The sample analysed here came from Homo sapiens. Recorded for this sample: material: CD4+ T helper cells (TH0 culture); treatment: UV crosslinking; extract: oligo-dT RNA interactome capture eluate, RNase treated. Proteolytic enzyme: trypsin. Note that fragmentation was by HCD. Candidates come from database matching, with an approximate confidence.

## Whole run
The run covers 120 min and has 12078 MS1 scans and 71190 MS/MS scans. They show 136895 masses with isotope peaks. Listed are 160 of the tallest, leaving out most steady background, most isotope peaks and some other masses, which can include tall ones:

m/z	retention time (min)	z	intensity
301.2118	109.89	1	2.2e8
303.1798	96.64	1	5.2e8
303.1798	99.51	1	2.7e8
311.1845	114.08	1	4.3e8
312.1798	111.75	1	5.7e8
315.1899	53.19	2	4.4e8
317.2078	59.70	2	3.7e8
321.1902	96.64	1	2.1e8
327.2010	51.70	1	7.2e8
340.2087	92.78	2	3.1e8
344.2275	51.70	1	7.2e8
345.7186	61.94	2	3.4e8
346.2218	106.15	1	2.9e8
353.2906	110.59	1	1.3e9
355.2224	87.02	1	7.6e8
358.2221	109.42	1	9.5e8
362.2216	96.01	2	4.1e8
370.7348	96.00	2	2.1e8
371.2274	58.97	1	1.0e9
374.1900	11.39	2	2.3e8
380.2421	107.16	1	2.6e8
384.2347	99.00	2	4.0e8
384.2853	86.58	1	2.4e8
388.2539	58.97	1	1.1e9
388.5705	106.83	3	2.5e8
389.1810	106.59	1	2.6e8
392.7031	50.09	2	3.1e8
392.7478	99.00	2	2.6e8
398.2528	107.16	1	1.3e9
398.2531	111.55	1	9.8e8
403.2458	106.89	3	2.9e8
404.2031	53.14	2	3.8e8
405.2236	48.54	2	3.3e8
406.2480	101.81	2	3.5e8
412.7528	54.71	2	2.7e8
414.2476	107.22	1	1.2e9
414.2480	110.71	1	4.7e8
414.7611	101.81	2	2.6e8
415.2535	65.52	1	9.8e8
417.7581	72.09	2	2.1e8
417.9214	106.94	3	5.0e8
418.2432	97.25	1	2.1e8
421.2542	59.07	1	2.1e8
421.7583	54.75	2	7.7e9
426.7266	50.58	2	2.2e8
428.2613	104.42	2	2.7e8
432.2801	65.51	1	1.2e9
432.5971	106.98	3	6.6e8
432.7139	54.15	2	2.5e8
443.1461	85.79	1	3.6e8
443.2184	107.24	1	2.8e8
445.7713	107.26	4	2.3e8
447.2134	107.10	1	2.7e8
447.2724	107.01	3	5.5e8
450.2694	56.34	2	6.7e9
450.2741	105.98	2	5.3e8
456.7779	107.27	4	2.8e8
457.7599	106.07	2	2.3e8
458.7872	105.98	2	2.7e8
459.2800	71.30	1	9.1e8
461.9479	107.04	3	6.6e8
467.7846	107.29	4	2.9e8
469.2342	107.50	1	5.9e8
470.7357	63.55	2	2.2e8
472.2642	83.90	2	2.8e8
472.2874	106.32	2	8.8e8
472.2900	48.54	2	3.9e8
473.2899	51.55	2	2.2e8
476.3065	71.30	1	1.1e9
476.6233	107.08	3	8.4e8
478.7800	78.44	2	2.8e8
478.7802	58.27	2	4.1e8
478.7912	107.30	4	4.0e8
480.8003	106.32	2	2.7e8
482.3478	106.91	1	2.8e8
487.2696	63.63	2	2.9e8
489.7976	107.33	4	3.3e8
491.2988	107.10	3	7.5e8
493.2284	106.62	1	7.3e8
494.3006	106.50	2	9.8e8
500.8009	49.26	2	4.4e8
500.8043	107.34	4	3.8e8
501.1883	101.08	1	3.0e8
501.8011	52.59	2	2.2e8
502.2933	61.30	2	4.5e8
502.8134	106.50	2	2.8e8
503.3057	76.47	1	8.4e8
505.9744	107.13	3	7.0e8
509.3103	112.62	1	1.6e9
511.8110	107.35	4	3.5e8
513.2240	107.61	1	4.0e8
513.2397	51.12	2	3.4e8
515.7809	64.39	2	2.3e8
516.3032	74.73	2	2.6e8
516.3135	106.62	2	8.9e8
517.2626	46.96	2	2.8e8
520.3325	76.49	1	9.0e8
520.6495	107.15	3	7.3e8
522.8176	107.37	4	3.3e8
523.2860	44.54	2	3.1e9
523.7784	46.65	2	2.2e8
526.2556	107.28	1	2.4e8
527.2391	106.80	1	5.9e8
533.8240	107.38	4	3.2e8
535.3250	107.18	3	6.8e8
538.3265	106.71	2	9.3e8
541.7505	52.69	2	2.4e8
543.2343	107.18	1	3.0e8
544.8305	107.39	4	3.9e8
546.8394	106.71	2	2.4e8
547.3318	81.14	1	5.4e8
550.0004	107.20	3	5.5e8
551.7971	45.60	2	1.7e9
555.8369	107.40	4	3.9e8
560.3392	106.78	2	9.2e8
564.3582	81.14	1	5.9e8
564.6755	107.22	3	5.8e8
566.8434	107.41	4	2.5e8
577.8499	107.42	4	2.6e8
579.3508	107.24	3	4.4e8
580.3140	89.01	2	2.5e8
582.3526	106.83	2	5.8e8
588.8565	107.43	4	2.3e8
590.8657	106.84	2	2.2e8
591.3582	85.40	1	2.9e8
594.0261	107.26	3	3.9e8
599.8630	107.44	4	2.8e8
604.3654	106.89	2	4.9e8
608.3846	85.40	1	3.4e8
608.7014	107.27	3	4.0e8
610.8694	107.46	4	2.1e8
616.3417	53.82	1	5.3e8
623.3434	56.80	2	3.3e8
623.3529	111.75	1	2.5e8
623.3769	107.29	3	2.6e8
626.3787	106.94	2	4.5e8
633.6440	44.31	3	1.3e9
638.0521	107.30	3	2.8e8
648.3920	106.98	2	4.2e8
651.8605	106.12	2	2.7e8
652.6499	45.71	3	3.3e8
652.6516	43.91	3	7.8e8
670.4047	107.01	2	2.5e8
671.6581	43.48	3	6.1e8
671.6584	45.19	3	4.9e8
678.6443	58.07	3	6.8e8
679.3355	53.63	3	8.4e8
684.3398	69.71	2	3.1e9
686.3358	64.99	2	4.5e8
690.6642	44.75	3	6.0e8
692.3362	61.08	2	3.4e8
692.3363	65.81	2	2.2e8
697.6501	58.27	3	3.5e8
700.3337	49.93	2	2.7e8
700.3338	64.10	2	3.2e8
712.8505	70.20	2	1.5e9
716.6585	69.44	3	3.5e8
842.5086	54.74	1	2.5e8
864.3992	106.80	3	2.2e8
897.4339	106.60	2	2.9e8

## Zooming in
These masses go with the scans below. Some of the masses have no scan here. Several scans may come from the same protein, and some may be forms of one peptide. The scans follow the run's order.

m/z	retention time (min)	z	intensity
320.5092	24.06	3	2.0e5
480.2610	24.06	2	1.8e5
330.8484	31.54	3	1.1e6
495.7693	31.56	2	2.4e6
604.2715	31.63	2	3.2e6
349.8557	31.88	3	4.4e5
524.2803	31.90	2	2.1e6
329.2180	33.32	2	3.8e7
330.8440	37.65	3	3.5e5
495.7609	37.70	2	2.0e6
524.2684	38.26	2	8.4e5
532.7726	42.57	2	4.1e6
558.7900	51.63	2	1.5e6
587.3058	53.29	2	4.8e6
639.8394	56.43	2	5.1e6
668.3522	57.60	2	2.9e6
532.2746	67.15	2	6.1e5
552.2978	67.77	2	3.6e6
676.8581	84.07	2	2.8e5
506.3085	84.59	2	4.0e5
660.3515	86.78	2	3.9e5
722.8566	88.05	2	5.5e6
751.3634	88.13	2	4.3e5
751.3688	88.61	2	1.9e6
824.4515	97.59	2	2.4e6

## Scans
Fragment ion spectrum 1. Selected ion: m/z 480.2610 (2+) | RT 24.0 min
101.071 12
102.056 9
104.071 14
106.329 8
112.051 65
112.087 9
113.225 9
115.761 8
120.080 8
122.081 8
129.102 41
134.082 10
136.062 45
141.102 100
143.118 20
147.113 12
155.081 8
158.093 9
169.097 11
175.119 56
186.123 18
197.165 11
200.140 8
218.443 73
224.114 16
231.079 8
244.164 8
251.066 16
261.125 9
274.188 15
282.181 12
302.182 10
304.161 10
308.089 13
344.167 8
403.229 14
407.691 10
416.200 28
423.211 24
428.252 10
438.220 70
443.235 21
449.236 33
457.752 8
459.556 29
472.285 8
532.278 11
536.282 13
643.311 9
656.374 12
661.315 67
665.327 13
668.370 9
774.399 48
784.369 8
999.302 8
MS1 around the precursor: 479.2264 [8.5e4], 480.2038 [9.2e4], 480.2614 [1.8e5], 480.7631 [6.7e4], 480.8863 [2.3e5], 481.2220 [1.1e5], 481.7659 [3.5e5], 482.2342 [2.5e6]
Peak labels: Imm-E at 102.056; Imm-R-NH3 at 112.087; y1-NH3+ at 158.093; y1+ at 175.119; b1+ at 186.123; b2-NH3+ at 282.181; y2+ at 304.161; y3+ at 403.229; b3+ at 428.252; y4+ at 532.278; y5-H2O+ at 643.311; y5+ at 661.315; y6+ at 774.399
Rank 1: [Carbamidomethyl]-KLEEVER (moderate); or K[Carbamidomethyl]LEEVER (very low)
Too few site-determining ions to place the modification firmly.

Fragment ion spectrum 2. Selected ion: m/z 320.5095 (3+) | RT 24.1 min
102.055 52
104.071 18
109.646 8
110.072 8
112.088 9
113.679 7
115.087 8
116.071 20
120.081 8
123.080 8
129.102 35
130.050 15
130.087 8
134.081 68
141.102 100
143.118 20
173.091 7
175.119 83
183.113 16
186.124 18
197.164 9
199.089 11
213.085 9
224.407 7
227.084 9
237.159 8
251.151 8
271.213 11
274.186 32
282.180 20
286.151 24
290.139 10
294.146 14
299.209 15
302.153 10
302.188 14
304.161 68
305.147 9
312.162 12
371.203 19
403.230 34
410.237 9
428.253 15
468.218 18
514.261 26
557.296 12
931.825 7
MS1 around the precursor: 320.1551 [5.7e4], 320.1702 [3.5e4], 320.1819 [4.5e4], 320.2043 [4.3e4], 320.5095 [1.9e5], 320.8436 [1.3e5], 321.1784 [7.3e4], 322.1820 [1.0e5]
Peak labels: Imm-E at 102.055; Imm-R-NH3 at 112.088; b2-H2O++ at 141.102; y1+ at 175.119; b1+ at 186.124; a2+ at 271.213; b2-NH3+ at 282.180; y2-H2O+ at 286.151; b2+ at 299.209; y2+ at 304.161; y3+ at 403.230; b3-H2O+ at 410.237; b3+ at 428.253; y4-H2O+ at 514.261; b4+ at 557.296
Rank 1: [Carbamidomethyl]-KLEEVER (low); or K[Carbamidomethyl]LEEVER (very low); or KLE[Carbamidomethyl]EVER (very low)
Too few site-determining ions to place the modification firmly.

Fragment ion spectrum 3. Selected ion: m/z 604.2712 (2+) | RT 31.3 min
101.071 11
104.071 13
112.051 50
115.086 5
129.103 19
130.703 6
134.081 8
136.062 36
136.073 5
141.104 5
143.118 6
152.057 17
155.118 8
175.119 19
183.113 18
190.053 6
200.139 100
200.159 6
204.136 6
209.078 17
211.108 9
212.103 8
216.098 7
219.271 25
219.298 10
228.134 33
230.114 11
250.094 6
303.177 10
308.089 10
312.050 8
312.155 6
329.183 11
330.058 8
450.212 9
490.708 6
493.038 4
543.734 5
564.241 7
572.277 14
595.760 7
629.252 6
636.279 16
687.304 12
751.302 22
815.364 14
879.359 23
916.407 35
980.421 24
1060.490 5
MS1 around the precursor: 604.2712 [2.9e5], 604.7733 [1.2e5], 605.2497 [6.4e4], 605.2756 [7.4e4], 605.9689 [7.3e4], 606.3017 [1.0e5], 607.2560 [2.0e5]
Peak labels: Imm-Q at 101.071; y1+ at 175.119; a2+ at 200.139; b2-NH3+ at 211.108; int. TQ-H2O at 212.103; b2+ at 228.134; int. TQ at 230.114; y2+ at 303.177; b3-NH3+ at 312.155; b3+ at 329.183; y3+ at 450.212; y7++ at 490.708; y4-CH4SO+ at 572.277; p-NH3++ at 595.760; y4+ at 636.279; y5-CH4SO+ at 687.304; y5+ at 751.302; y6-CH4SO+ at 815.364; y6+ at 879.359; y7-CH4SO+ at 916.407
Rank 1: NLTQDE[Carbamidomethyl]M[Oxidation]QR (moderate)

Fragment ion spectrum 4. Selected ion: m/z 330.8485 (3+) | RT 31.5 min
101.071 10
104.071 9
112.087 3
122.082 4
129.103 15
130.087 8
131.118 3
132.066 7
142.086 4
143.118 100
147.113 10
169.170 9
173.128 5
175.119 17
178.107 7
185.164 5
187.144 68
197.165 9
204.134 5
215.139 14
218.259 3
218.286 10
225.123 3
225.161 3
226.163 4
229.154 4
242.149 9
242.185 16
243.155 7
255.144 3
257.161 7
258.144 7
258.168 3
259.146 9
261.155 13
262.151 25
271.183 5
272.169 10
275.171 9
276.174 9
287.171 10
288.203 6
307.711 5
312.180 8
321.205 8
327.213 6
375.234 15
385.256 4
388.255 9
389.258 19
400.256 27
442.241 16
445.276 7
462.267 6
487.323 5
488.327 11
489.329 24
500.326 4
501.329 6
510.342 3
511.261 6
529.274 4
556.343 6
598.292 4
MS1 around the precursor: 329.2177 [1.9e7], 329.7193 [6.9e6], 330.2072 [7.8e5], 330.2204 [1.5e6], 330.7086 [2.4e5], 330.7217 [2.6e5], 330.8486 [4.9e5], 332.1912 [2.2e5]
Peak labels: Imm-R-NH3 at 112.087; y1+ at 175.119; y2+ at 262.151; b3+ at 327.213; y3+ at 375.234; b4+ at 442.241; y4+ at 462.267; b5-H2O+ at 511.261; b5+ at 529.274; b6-H2O+ at 598.292
Rank 1: RLGDSSLSR (high)

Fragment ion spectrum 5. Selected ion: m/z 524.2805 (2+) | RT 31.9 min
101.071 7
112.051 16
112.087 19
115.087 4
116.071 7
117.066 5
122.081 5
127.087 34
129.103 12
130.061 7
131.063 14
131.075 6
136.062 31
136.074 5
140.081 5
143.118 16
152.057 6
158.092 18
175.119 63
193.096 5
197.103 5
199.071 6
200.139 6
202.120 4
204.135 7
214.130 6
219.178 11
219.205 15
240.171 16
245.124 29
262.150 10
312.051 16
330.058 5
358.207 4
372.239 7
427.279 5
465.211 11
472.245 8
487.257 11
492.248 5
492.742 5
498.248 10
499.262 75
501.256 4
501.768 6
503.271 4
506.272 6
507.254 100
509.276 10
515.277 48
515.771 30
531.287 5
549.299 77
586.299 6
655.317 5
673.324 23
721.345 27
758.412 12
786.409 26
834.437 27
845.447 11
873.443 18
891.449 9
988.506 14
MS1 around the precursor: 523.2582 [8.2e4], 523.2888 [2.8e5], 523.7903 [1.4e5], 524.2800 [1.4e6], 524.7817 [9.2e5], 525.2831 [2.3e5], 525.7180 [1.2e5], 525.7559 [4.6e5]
Against scan 4, the neutral mass is about 57.02 Da heavier. Shared peaks include scan 4's y1+ and y2+. Moved by the same mass: scan 4's b4+ to 499.262, b5+ to 586.299.
Peak labels: Imm-R-NH3 at 112.087; y1-NH3+ at 158.092; y1+ at 175.119; b1+ at 214.130; y2-NH3+ at 245.124; y2+ at 262.150; y3-NH3+ at 358.207; b4+ at 499.262; p-H2O++ at 515.277; p-NH3++ at 515.771; y5-H2O+ at 531.287; y5+ at 549.299; b5+ at 586.299; b6-H2O+ at 655.317; b6+ at 673.324; y7+ at 721.345; a7+ at 758.412; b7+ at 786.409; y8+ at 834.437; a8+ at 845.447; b8+ at 873.443
Rank 1: [Carbamidomethyl]-RLGDSSLSR (high)

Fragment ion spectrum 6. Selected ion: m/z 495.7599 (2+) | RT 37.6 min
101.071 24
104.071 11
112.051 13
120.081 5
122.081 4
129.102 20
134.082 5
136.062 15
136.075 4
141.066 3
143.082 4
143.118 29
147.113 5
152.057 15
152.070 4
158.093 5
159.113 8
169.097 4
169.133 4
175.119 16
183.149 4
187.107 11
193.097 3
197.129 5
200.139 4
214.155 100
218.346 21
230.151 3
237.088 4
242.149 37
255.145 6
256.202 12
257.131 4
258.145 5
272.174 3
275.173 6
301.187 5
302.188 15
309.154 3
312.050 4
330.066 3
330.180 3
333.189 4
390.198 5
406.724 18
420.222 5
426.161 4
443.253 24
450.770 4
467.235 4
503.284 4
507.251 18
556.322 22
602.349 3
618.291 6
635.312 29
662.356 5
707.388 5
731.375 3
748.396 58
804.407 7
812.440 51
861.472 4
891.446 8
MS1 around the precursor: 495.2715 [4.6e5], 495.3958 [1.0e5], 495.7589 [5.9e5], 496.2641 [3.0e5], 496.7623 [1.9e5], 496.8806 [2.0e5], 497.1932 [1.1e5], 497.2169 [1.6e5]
Peak labels: Imm-Q at 101.071; y1-H2O+ at 129.102; y1+ at 147.113; a2+ at 159.113; b2-H2O+ at 169.097; b2+ at 187.107; y2-NH3+ at 258.145; y2+ at 275.173; y3+ at 390.198; y4+ at 503.284; y5+ at 602.349; y7+ at 804.407; y8+ at 891.446
Rank 1: VSSDVIDQK (high)

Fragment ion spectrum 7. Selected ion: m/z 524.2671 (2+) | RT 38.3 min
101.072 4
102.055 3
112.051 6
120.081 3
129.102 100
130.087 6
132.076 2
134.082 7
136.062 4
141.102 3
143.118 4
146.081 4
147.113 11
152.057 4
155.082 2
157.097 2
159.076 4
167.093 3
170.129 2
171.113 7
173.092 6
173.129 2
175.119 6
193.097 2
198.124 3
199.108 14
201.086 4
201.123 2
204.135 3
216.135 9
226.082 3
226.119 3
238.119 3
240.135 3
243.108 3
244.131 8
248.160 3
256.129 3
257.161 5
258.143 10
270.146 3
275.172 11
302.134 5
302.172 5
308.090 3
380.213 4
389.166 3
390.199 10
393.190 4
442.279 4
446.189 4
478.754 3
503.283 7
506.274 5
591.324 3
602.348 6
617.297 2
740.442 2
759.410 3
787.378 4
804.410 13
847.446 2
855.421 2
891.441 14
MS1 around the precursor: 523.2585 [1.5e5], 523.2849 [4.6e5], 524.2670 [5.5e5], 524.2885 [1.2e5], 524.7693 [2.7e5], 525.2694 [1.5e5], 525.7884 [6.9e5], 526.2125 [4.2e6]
Against scan 6, the neutral mass is about 57.01 Da heavier. Recurring here: that scan's y1+, y2+, y3+, y4+, y5+, y7+ and y8+.
Peak labels: Imm-Q at 101.072; a1+ at 129.102; y1-NH3+ at 130.087; y1+ at 147.113; b1+ at 157.097; a2+ at 216.135; b2-H2O+ at 226.119; b2+ at 244.131; y2-H2O+ at 257.161; y2-NH3+ at 258.143; y2+ at 275.172; int. SDV at 302.134; int. SSDV at 389.166; y3+ at 390.199; b4+ at 446.189; y4+ at 503.283; y5+ at 602.348; y7-NH3+ at 787.378; y7+ at 804.410; y8+ at 891.441
Rank 1: [Carbamidomethyl]-VSSDVIDQK (high)

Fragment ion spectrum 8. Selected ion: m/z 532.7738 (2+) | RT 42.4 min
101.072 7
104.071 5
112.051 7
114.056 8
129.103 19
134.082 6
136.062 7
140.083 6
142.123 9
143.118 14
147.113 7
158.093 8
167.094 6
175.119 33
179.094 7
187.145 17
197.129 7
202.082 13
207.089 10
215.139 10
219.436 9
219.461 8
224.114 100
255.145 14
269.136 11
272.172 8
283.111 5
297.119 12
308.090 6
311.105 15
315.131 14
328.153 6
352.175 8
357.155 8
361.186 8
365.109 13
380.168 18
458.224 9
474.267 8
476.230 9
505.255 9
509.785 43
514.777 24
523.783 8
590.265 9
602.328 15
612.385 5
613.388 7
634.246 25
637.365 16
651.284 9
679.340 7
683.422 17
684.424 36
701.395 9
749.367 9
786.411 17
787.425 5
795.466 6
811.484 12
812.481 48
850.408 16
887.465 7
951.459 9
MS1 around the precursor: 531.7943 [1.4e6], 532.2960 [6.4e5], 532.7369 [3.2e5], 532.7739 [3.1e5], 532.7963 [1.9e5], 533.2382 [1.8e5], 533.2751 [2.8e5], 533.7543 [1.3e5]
Peak labels: Imm-Q at 101.072; y1-NH3+ at 158.093; y1+ at 175.119; a2+ at 187.145; b2-H2O+ at 197.129; b2+ at 215.139; y2+ at 361.186; y3+ at 474.267; y7++ at 476.230; y4+ at 602.328; y5+ at 749.367; y6-CH4SO+ at 786.411; y6+ at 850.408; y7-CH4SO+ at 887.465; y7+ at 951.459
Rank 1: ITTM[Oxidation]QLE[Carbamidomethyl]R (high)

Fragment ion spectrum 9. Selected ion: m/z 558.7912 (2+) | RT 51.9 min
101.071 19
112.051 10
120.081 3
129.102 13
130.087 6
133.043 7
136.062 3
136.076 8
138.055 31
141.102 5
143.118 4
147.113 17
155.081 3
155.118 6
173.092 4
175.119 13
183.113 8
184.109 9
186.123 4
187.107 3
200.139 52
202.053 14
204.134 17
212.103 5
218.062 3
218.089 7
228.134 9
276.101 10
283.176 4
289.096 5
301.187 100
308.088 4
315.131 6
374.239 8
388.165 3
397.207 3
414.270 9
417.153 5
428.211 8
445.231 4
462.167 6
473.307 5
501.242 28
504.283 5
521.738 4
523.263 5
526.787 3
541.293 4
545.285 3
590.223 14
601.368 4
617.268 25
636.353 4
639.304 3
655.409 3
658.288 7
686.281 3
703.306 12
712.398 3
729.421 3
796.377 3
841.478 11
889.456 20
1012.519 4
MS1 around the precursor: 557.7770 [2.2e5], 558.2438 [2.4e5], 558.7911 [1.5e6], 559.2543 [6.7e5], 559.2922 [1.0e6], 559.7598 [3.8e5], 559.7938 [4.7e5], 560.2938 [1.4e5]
Peak labels: Imm-Q at 101.071; y1-H2O+ at 129.102; y1-NH3+ at 130.087; Imm-C(cam) at 133.043; y1+ at 147.113; a2+ at 200.139; b2+ at 228.134; y5++ at 301.187; y3+ at 374.239; b3+ at 388.165; int. C[Carbamidomethyl]QQ at 417.153; y7++ at 445.231; y4+ at 473.307; y5+ at 601.368; y6-NH3+ at 712.398; y6+ at 729.421; y7+ at 889.456
Rank 1: NIC[Carbamidomethyl]QQVNIK (high)

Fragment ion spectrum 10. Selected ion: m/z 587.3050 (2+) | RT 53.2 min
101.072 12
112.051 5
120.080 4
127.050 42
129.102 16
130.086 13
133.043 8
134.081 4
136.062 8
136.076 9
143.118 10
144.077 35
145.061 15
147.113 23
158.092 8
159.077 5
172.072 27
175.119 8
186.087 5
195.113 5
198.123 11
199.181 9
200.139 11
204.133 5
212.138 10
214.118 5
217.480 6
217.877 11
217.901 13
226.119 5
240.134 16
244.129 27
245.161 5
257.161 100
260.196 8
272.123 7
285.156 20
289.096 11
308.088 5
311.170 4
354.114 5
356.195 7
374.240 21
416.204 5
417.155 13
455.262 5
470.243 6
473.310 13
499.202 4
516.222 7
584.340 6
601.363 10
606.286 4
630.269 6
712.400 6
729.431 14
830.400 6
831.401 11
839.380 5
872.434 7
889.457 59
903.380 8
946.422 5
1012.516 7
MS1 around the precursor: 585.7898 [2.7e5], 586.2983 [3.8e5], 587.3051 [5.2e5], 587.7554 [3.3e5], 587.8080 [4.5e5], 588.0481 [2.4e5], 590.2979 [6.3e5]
Compared with scan 9, the neutral mass is about 57.03 Da heavier. Shared peaks include that scan's y1+, y3+, y4+, y5+, y6+ and y7+. Shifted by that mass: scan 9's b2+ to 285.156.
Peak labels: Imm-Q at 101.072; y1-H2O+ at 129.102; y1-NH3+ at 130.086; Imm-C(cam) at 133.043; a1+ at 144.077; y1+ at 147.113; b1+ at 172.072; int. VN at 214.118; a2+ at 257.161; y2+ at 260.196; b2+ at 285.156; int. C[Carbamidomethyl]Q at 289.096; int. QQV at 356.195; y3+ at 374.240; int. C[Carbamidomethyl]QQ at 417.155; int. QVNI at 455.262; y4+ at 473.310; int. C[Carbamidomethyl]QQV at 516.222; y5-NH3+ at 584.340; y5+ at 601.363; y6-NH3+ at 712.400; y6+ at 729.431; y7-NH3+ at 872.434; y7+ at 889.457
Rank 1: [Carbamidomethyl]-NIC[Carbamidomethyl]QQVNIK (high)

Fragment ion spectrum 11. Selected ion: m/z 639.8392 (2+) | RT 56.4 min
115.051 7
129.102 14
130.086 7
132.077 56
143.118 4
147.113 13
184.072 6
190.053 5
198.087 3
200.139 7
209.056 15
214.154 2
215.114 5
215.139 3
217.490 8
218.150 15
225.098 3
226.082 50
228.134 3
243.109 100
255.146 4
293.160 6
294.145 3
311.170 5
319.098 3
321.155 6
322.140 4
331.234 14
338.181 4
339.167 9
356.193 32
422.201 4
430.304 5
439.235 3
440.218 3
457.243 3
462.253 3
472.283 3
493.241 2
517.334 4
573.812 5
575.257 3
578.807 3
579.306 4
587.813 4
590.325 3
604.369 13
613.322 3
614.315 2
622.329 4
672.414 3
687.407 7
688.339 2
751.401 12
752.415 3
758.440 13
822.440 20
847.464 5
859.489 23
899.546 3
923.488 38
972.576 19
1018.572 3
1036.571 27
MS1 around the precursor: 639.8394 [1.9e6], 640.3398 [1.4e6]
Peak labels: y1-H2O+ at 129.102; y1-NH3+ at 130.086; y1+ at 147.113; y2-H2O+ at 200.139; a2+ at 215.114; int. LT at 215.139; y2+ at 218.150; b2-H2O+ at 225.098; b2-NH3+ at 226.082; b2+ at 243.109; y3+ at 331.234; b3-H2O+ at 338.181; b3-NH3+ at 339.167; b3+ at 356.193; y4+ at 430.304; b4-H2O+ at 439.235; b4-NH3+ at 440.218; b4+ at 457.243; y5+ at 517.334; y11-H2O++ at 573.812; y6+ at 604.369; y7-CH4SO+ at 687.407; y7+ at 751.401; y8-CH4SO+ at 758.440; y8+ at 822.440; y9-CH4SO+ at 859.489; y9+ at 923.488; y10-CH4SO+ at 972.576; y10+ at 1036.571
Rank 1: NQLTAM[Oxidation]SSVLAK (very high)

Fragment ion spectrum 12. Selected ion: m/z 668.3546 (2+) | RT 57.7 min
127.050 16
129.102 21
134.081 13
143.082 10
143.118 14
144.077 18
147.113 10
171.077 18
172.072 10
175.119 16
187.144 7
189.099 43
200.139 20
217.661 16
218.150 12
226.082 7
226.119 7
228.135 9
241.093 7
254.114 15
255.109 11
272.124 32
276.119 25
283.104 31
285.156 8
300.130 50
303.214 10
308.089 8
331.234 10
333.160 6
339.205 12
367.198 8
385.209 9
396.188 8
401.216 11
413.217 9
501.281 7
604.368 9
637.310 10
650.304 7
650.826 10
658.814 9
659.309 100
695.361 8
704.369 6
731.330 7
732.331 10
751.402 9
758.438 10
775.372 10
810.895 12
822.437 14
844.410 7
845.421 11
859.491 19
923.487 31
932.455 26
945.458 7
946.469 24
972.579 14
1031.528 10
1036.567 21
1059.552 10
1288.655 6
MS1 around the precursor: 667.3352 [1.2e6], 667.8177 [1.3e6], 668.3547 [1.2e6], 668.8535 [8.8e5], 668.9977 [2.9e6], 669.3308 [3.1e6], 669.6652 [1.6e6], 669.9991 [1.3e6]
Compared with scan 11, the neutral mass is about 57.03 Da heavier. Shared peaks include scan 11's y1+, y2+, y3+, y6+, y7+, y8+, y9+ and y10+. Moved by the same mass: scan 11's b3+ to 413.217.
Peak labels: y1-H2O+ at 129.102; a1+ at 144.077; y1+ at 147.113; b1+ at 172.072; y2-H2O+ at 200.139; y2+ at 218.150; b2-NH3+ at 283.104; b2+ at 300.130; y3+ at 331.234; y7-H2O++ at 367.198; b3-NH3+ at 396.188; b3+ at 413.217; y6+ at 604.368; b6+ at 732.331; y7+ at 751.402; y8-CH4SO+ at 758.438; y8+ at 822.437; y9-CH4SO+ at 859.491; y9+ at 923.487; y10+ at 1036.567
Rank 1: [Carbamidomethyl]-NQLTAM[Oxidation]SSVLAK (moderate)

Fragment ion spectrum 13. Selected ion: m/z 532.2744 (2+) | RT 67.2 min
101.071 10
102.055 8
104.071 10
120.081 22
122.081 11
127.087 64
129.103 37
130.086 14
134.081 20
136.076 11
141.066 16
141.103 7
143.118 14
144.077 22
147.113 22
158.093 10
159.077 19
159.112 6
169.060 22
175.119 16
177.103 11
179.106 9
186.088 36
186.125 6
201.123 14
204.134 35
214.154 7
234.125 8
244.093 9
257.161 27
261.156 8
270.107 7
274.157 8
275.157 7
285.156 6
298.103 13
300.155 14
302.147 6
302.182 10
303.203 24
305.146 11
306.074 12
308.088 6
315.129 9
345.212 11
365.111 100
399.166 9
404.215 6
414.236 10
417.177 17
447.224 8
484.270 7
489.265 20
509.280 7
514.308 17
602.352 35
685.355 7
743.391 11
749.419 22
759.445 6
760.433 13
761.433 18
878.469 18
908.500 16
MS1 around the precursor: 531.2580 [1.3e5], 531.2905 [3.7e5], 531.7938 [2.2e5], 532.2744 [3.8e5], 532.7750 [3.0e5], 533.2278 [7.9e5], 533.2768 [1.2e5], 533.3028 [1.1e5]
Peak labels: Imm-E at 102.055; Imm-F at 120.081; y1-H2O+ at 129.103; y1-NH3+ at 130.086; y1+ at 147.113; a2+ at 158.093; b2-NH3+ at 169.060; b2+ at 186.088; y2-H2O+ at 186.125; y2+ at 204.134; b3-NH3+ at 298.103; y3+ at 303.203; b3+ at 315.129; int. FLE[Carbamidomethyl] at 447.224; y4+ at 489.265; y5+ at 602.352; y6+ at 749.419; y7+ at 878.469
Rank 1: ANEFLE[Carbamidomethyl]VGK (high)

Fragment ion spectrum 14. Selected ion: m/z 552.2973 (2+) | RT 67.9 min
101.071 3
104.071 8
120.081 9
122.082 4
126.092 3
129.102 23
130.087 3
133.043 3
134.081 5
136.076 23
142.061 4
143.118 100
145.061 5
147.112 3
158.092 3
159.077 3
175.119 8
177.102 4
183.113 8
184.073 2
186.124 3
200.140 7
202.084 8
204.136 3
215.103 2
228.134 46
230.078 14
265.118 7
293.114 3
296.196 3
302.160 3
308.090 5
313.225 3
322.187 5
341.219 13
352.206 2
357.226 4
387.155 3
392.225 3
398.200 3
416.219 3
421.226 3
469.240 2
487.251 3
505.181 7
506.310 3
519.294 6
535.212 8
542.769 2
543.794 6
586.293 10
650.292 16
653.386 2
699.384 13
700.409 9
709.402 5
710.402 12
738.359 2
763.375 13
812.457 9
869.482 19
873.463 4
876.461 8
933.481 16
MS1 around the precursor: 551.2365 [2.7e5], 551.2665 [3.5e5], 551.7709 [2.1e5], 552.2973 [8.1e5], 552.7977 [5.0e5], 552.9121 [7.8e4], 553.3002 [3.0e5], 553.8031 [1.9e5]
Peak labels: a1+ at 143.118; y1-NH3+ at 158.092; y1+ at 175.119; a2+ at 200.140; int. ND-CO at 202.084; b2+ at 228.134; int. ND at 230.078; a3+ at 313.225; b3+ at 341.219; y3-CH4SO+ at 357.226; y3+ at 421.226; y5-CH4SO+ at 586.293; y5+ at 650.292; y6+ at 763.375; y7-CH4SO+ at 812.457; y8-CH4SO+ at 869.482; y7+ at 876.461; y8+ at 933.481
Rank 1: [Carbamidomethyl]-IGLINDM[Oxidation]VR (high)

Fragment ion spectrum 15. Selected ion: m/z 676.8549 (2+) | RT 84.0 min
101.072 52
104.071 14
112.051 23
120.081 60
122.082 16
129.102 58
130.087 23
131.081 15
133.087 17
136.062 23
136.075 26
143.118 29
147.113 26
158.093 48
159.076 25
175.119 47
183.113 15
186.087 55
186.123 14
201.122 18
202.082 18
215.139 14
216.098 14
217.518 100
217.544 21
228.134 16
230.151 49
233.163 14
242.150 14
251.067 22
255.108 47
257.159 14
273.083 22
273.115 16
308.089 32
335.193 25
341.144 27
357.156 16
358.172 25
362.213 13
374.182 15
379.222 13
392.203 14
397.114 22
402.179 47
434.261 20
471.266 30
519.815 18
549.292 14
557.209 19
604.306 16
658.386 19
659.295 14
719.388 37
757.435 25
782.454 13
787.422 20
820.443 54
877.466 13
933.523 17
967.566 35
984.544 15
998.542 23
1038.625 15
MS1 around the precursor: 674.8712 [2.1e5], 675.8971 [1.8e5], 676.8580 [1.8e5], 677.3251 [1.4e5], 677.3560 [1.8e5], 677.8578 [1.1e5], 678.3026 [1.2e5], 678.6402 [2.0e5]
Peak labels: a1+ at 101.072; Imm-F at 120.081; y1-H2O+ at 129.102; y1-NH3+ at 130.087; y1+ at 147.113; a2+ at 158.093; b2+ at 186.087; b3-H2O+ at 255.108; b3+ at 273.115; y3+ at 335.193; b4-H2O+ at 402.179; y4+ at 434.261; y5+ at 549.292; y12-NH3++ at 604.306; y7+ at 719.388; y8+ at 820.443; y9+ at 933.523
Rank 1: [Carbamidomethyl]-AGSFITGIDVTSK (moderate)

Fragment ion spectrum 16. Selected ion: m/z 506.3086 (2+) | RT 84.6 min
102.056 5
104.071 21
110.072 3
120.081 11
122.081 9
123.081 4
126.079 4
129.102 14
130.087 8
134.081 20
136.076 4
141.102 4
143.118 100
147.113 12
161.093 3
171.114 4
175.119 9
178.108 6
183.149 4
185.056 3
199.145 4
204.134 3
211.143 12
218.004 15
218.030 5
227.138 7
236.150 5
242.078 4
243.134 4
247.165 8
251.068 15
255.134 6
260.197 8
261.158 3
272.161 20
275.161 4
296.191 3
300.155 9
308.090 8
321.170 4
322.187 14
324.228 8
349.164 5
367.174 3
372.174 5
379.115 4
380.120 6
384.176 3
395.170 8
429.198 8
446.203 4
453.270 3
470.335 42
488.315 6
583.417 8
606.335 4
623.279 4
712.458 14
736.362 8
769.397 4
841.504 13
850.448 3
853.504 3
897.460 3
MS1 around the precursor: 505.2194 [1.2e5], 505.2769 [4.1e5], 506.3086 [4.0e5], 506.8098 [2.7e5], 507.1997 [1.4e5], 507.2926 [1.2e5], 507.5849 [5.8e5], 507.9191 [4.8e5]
Peak labels: Imm-E at 102.056; y1-H2O+ at 129.102; y1-NH3+ at 130.087; a1+ at 143.118; y1+ at 147.113; b1+ at 171.114; int. IP-CO at 183.149; int. IP at 211.143; int. EI at 243.134; y2+ at 260.197; a2+ at 272.161; b2+ at 300.155; int. IPL at 324.228; int. EEI at 372.174; b3+ at 429.198; int. EIPL at 453.270; y4+ at 470.335; y5+ at 583.417; y6+ at 712.458; y7+ at 841.504
Rank 1: [Carbamidomethyl]-LEEIPLIK (high)

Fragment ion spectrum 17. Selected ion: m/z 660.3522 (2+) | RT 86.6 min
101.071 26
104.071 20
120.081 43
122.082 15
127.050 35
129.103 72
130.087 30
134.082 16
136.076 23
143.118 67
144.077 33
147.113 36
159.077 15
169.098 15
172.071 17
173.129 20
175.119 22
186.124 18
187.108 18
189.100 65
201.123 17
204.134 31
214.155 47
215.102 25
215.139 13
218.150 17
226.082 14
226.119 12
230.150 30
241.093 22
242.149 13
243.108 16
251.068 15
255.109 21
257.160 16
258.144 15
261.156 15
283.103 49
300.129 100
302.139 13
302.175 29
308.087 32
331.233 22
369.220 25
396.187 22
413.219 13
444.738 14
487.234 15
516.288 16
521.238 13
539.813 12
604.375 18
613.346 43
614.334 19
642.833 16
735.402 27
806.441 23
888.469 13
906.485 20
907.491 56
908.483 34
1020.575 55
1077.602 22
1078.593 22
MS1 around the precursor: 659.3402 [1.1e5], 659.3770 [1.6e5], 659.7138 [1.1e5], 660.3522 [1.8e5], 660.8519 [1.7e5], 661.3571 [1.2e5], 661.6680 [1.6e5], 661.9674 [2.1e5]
Against scan 11, the neutral mass is about 41.03 Da heavier. The peaks in common include scan 11's y1+, y2+, y3+ and y6+.
Peak labels: Imm-Q at 101.071; y1-H2O+ at 129.103; y1-NH3+ at 130.087; a1+ at 144.077; y1+ at 147.113; b1+ at 172.071; y2-NH3+ at 201.123; y2+ at 218.150; b2-NH3+ at 283.103; b2+ at 300.129; y3+ at 331.233; b3-NH3+ at 396.187; b3+ at 413.219; y6+ at 604.375; y7+ at 735.402; y8+ at 806.441; y9+ at 907.491; y10+ at 1020.575
Rank 1: [Carbamidomethyl]-NQLTAMSSVLAK (moderate)

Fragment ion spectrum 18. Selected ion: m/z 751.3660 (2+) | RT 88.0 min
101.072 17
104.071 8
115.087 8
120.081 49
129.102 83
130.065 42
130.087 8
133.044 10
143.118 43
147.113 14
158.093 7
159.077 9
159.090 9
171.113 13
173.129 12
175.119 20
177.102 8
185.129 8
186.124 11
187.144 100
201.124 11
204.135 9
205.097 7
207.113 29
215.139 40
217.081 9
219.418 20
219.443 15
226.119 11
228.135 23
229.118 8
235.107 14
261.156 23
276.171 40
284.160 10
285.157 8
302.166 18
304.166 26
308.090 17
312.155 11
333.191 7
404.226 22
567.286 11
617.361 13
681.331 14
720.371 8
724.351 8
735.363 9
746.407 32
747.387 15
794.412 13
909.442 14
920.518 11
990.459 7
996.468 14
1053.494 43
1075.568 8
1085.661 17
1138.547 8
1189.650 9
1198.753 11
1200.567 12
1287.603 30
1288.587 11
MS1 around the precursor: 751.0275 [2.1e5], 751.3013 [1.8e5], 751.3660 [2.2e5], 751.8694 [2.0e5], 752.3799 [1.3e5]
Peak labels: no ion series assigned
Rank 1: no peptide assigned

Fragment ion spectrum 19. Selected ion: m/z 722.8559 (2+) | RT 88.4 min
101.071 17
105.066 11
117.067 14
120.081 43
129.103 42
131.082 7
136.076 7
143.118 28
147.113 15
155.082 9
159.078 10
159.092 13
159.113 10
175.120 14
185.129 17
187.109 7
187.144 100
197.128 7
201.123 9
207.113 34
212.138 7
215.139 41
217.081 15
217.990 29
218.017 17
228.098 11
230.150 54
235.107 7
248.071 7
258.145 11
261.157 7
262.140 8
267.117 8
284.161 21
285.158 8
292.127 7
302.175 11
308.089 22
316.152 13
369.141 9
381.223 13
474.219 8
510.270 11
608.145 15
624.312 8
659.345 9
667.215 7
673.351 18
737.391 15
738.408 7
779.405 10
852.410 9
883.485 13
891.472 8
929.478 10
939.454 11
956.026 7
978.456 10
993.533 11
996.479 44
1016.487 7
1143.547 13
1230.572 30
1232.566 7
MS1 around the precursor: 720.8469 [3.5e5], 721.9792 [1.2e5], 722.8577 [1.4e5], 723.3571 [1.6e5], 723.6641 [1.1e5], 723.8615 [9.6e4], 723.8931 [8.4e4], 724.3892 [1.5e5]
Peak labels: Imm-F at 120.081; Imm-Y at 136.076; y1+ at 175.120; a2+ at 187.144; b2-H2O+ at 197.128; b2+ at 215.139; b3-H2O+ at 284.161; int. SFG at 292.127; b3+ at 302.175; int. SDL at 316.152; y4+ at 510.270; y5+ at 624.312; y6+ at 737.391; y7+ at 852.410; y8+ at 939.454; y9-H2O+ at 978.456; y9+ at 996.479; y10+ at 1143.547; y11+ at 1230.572
Rank 1: TLSFGSDLNYATR (very high)

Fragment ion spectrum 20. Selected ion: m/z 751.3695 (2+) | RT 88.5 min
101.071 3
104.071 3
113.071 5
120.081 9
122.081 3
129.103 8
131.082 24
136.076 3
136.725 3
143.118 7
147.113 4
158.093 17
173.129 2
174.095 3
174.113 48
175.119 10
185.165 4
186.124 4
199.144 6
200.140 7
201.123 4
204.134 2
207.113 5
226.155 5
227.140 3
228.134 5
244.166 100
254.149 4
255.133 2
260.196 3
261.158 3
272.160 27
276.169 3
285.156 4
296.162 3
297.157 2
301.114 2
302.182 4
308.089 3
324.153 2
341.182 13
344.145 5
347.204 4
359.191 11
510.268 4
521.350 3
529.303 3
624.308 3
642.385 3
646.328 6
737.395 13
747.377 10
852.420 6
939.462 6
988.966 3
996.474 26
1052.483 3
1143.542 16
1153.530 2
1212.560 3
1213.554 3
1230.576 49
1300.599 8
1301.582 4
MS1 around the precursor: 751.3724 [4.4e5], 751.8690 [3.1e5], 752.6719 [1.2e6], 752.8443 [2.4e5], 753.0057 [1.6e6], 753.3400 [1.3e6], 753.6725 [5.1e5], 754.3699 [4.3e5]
Peak labels: Imm-F at 120.081; a1+ at 131.082; Imm-Y at 136.076; y1-NH3+ at 158.093; int. LS-CO at 173.129; y1+ at 175.119; int. LN-CO at 200.140; int. LS at 201.123; int. LN at 228.134; a2+ at 244.166; b2-H2O+ at 254.149; b2+ at 272.160; y2+ at 276.169; b3-H2O+ at 341.182; y3+ at 347.204; b3+ at 359.191; y4+ at 510.268; y5+ at 624.308; y6+ at 737.395; y7+ at 852.420; y8+ at 939.462; y9+ at 996.474; y10+ at 1143.542; y11-H2O+ at 1212.560; y11-NH3+ at 1213.554; y11+ at 1230.576
Rank 1: [Carbamidomethyl]-TLSFGSDLNYATR (low)

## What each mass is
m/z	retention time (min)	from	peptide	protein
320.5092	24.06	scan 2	[Carbamidomethyl]-KLEEVER (only a guess)	EIF3A (or a close relative), if the peptide is right
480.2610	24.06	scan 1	[Carbamidomethyl]-KLEEVER (site uncertain)	EIF3A (or a close relative)
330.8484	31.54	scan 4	RLGDSSLSR	EIF3A
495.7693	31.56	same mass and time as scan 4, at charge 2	RLGDSSLSR	EIF3A
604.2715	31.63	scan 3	NLTQDE[Carbamidomethyl]M[Oxidation]QR (uncertain)	EIF3A, if the peptide is right
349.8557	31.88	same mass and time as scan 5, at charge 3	[Carbamidomethyl]-RLGDSSLSR	EIF3A
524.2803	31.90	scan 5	[Carbamidomethyl]-RLGDSSLSR	EIF3A
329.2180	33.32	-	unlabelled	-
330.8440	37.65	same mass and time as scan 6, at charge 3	VSSDVIDQK	EIF3L
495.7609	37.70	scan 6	VSSDVIDQK	EIF3L
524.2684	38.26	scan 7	[Carbamidomethyl]-VSSDVIDQK	EIF3L
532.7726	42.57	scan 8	ITTM[Oxidation]QLE[Carbamidomethyl]R	EIF3A
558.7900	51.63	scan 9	NIC[Carbamidomethyl]QQVNIK	EIF3A
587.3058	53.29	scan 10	[Carbamidomethyl]-NIC[Carbamidomethyl]QQVNIK	EIF3A
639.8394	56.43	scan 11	NQLTAM[Oxidation]SSVLAK	EIF3A
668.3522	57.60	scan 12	[Carbamidomethyl]-NQLTAM[Oxidation]SSVLAK (uncertain)	EIF3A, if the peptide is right
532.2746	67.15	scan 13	ANEFLE[Carbamidomethyl]VGK	EIF3A
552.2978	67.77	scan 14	[Carbamidomethyl]-IGLINDM[Oxidation]VR	EIF3A
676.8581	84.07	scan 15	[Carbamidomethyl]-AGSFITGIDVTSK (uncertain)	NCBP3, if the peptide is right
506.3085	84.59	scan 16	[Carbamidomethyl]-LEEIPLIK	EIF3A
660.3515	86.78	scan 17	[Carbamidomethyl]-NQLTAMSSVLAK (uncertain)	EIF3A, if the peptide is right
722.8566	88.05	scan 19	TLSFGSDLNYATR	EIF3A
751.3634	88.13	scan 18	unlabelled	-
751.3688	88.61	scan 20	[Carbamidomethyl]-TLSFGSDLNYATR (only a guess)	EIF3A, if the peptide is right
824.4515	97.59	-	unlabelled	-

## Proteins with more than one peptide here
- Scans 1, 4, 5, 8, 9, 10, 11, 13, 14, 16 and 19: 9 peptides of Eukaryotic translation initiation factor 3 subunit A (EIF3A, Q14152). These scans cover residues 15-23, 76-84, 368-376, 490-502, 521-532, 704-711, 733-740, 850-856 and 877-885 of its 1382 residues. 1 of the peptides could also come from a close relative. Scans 2, 3, 12, 17 and 20 may belong here too.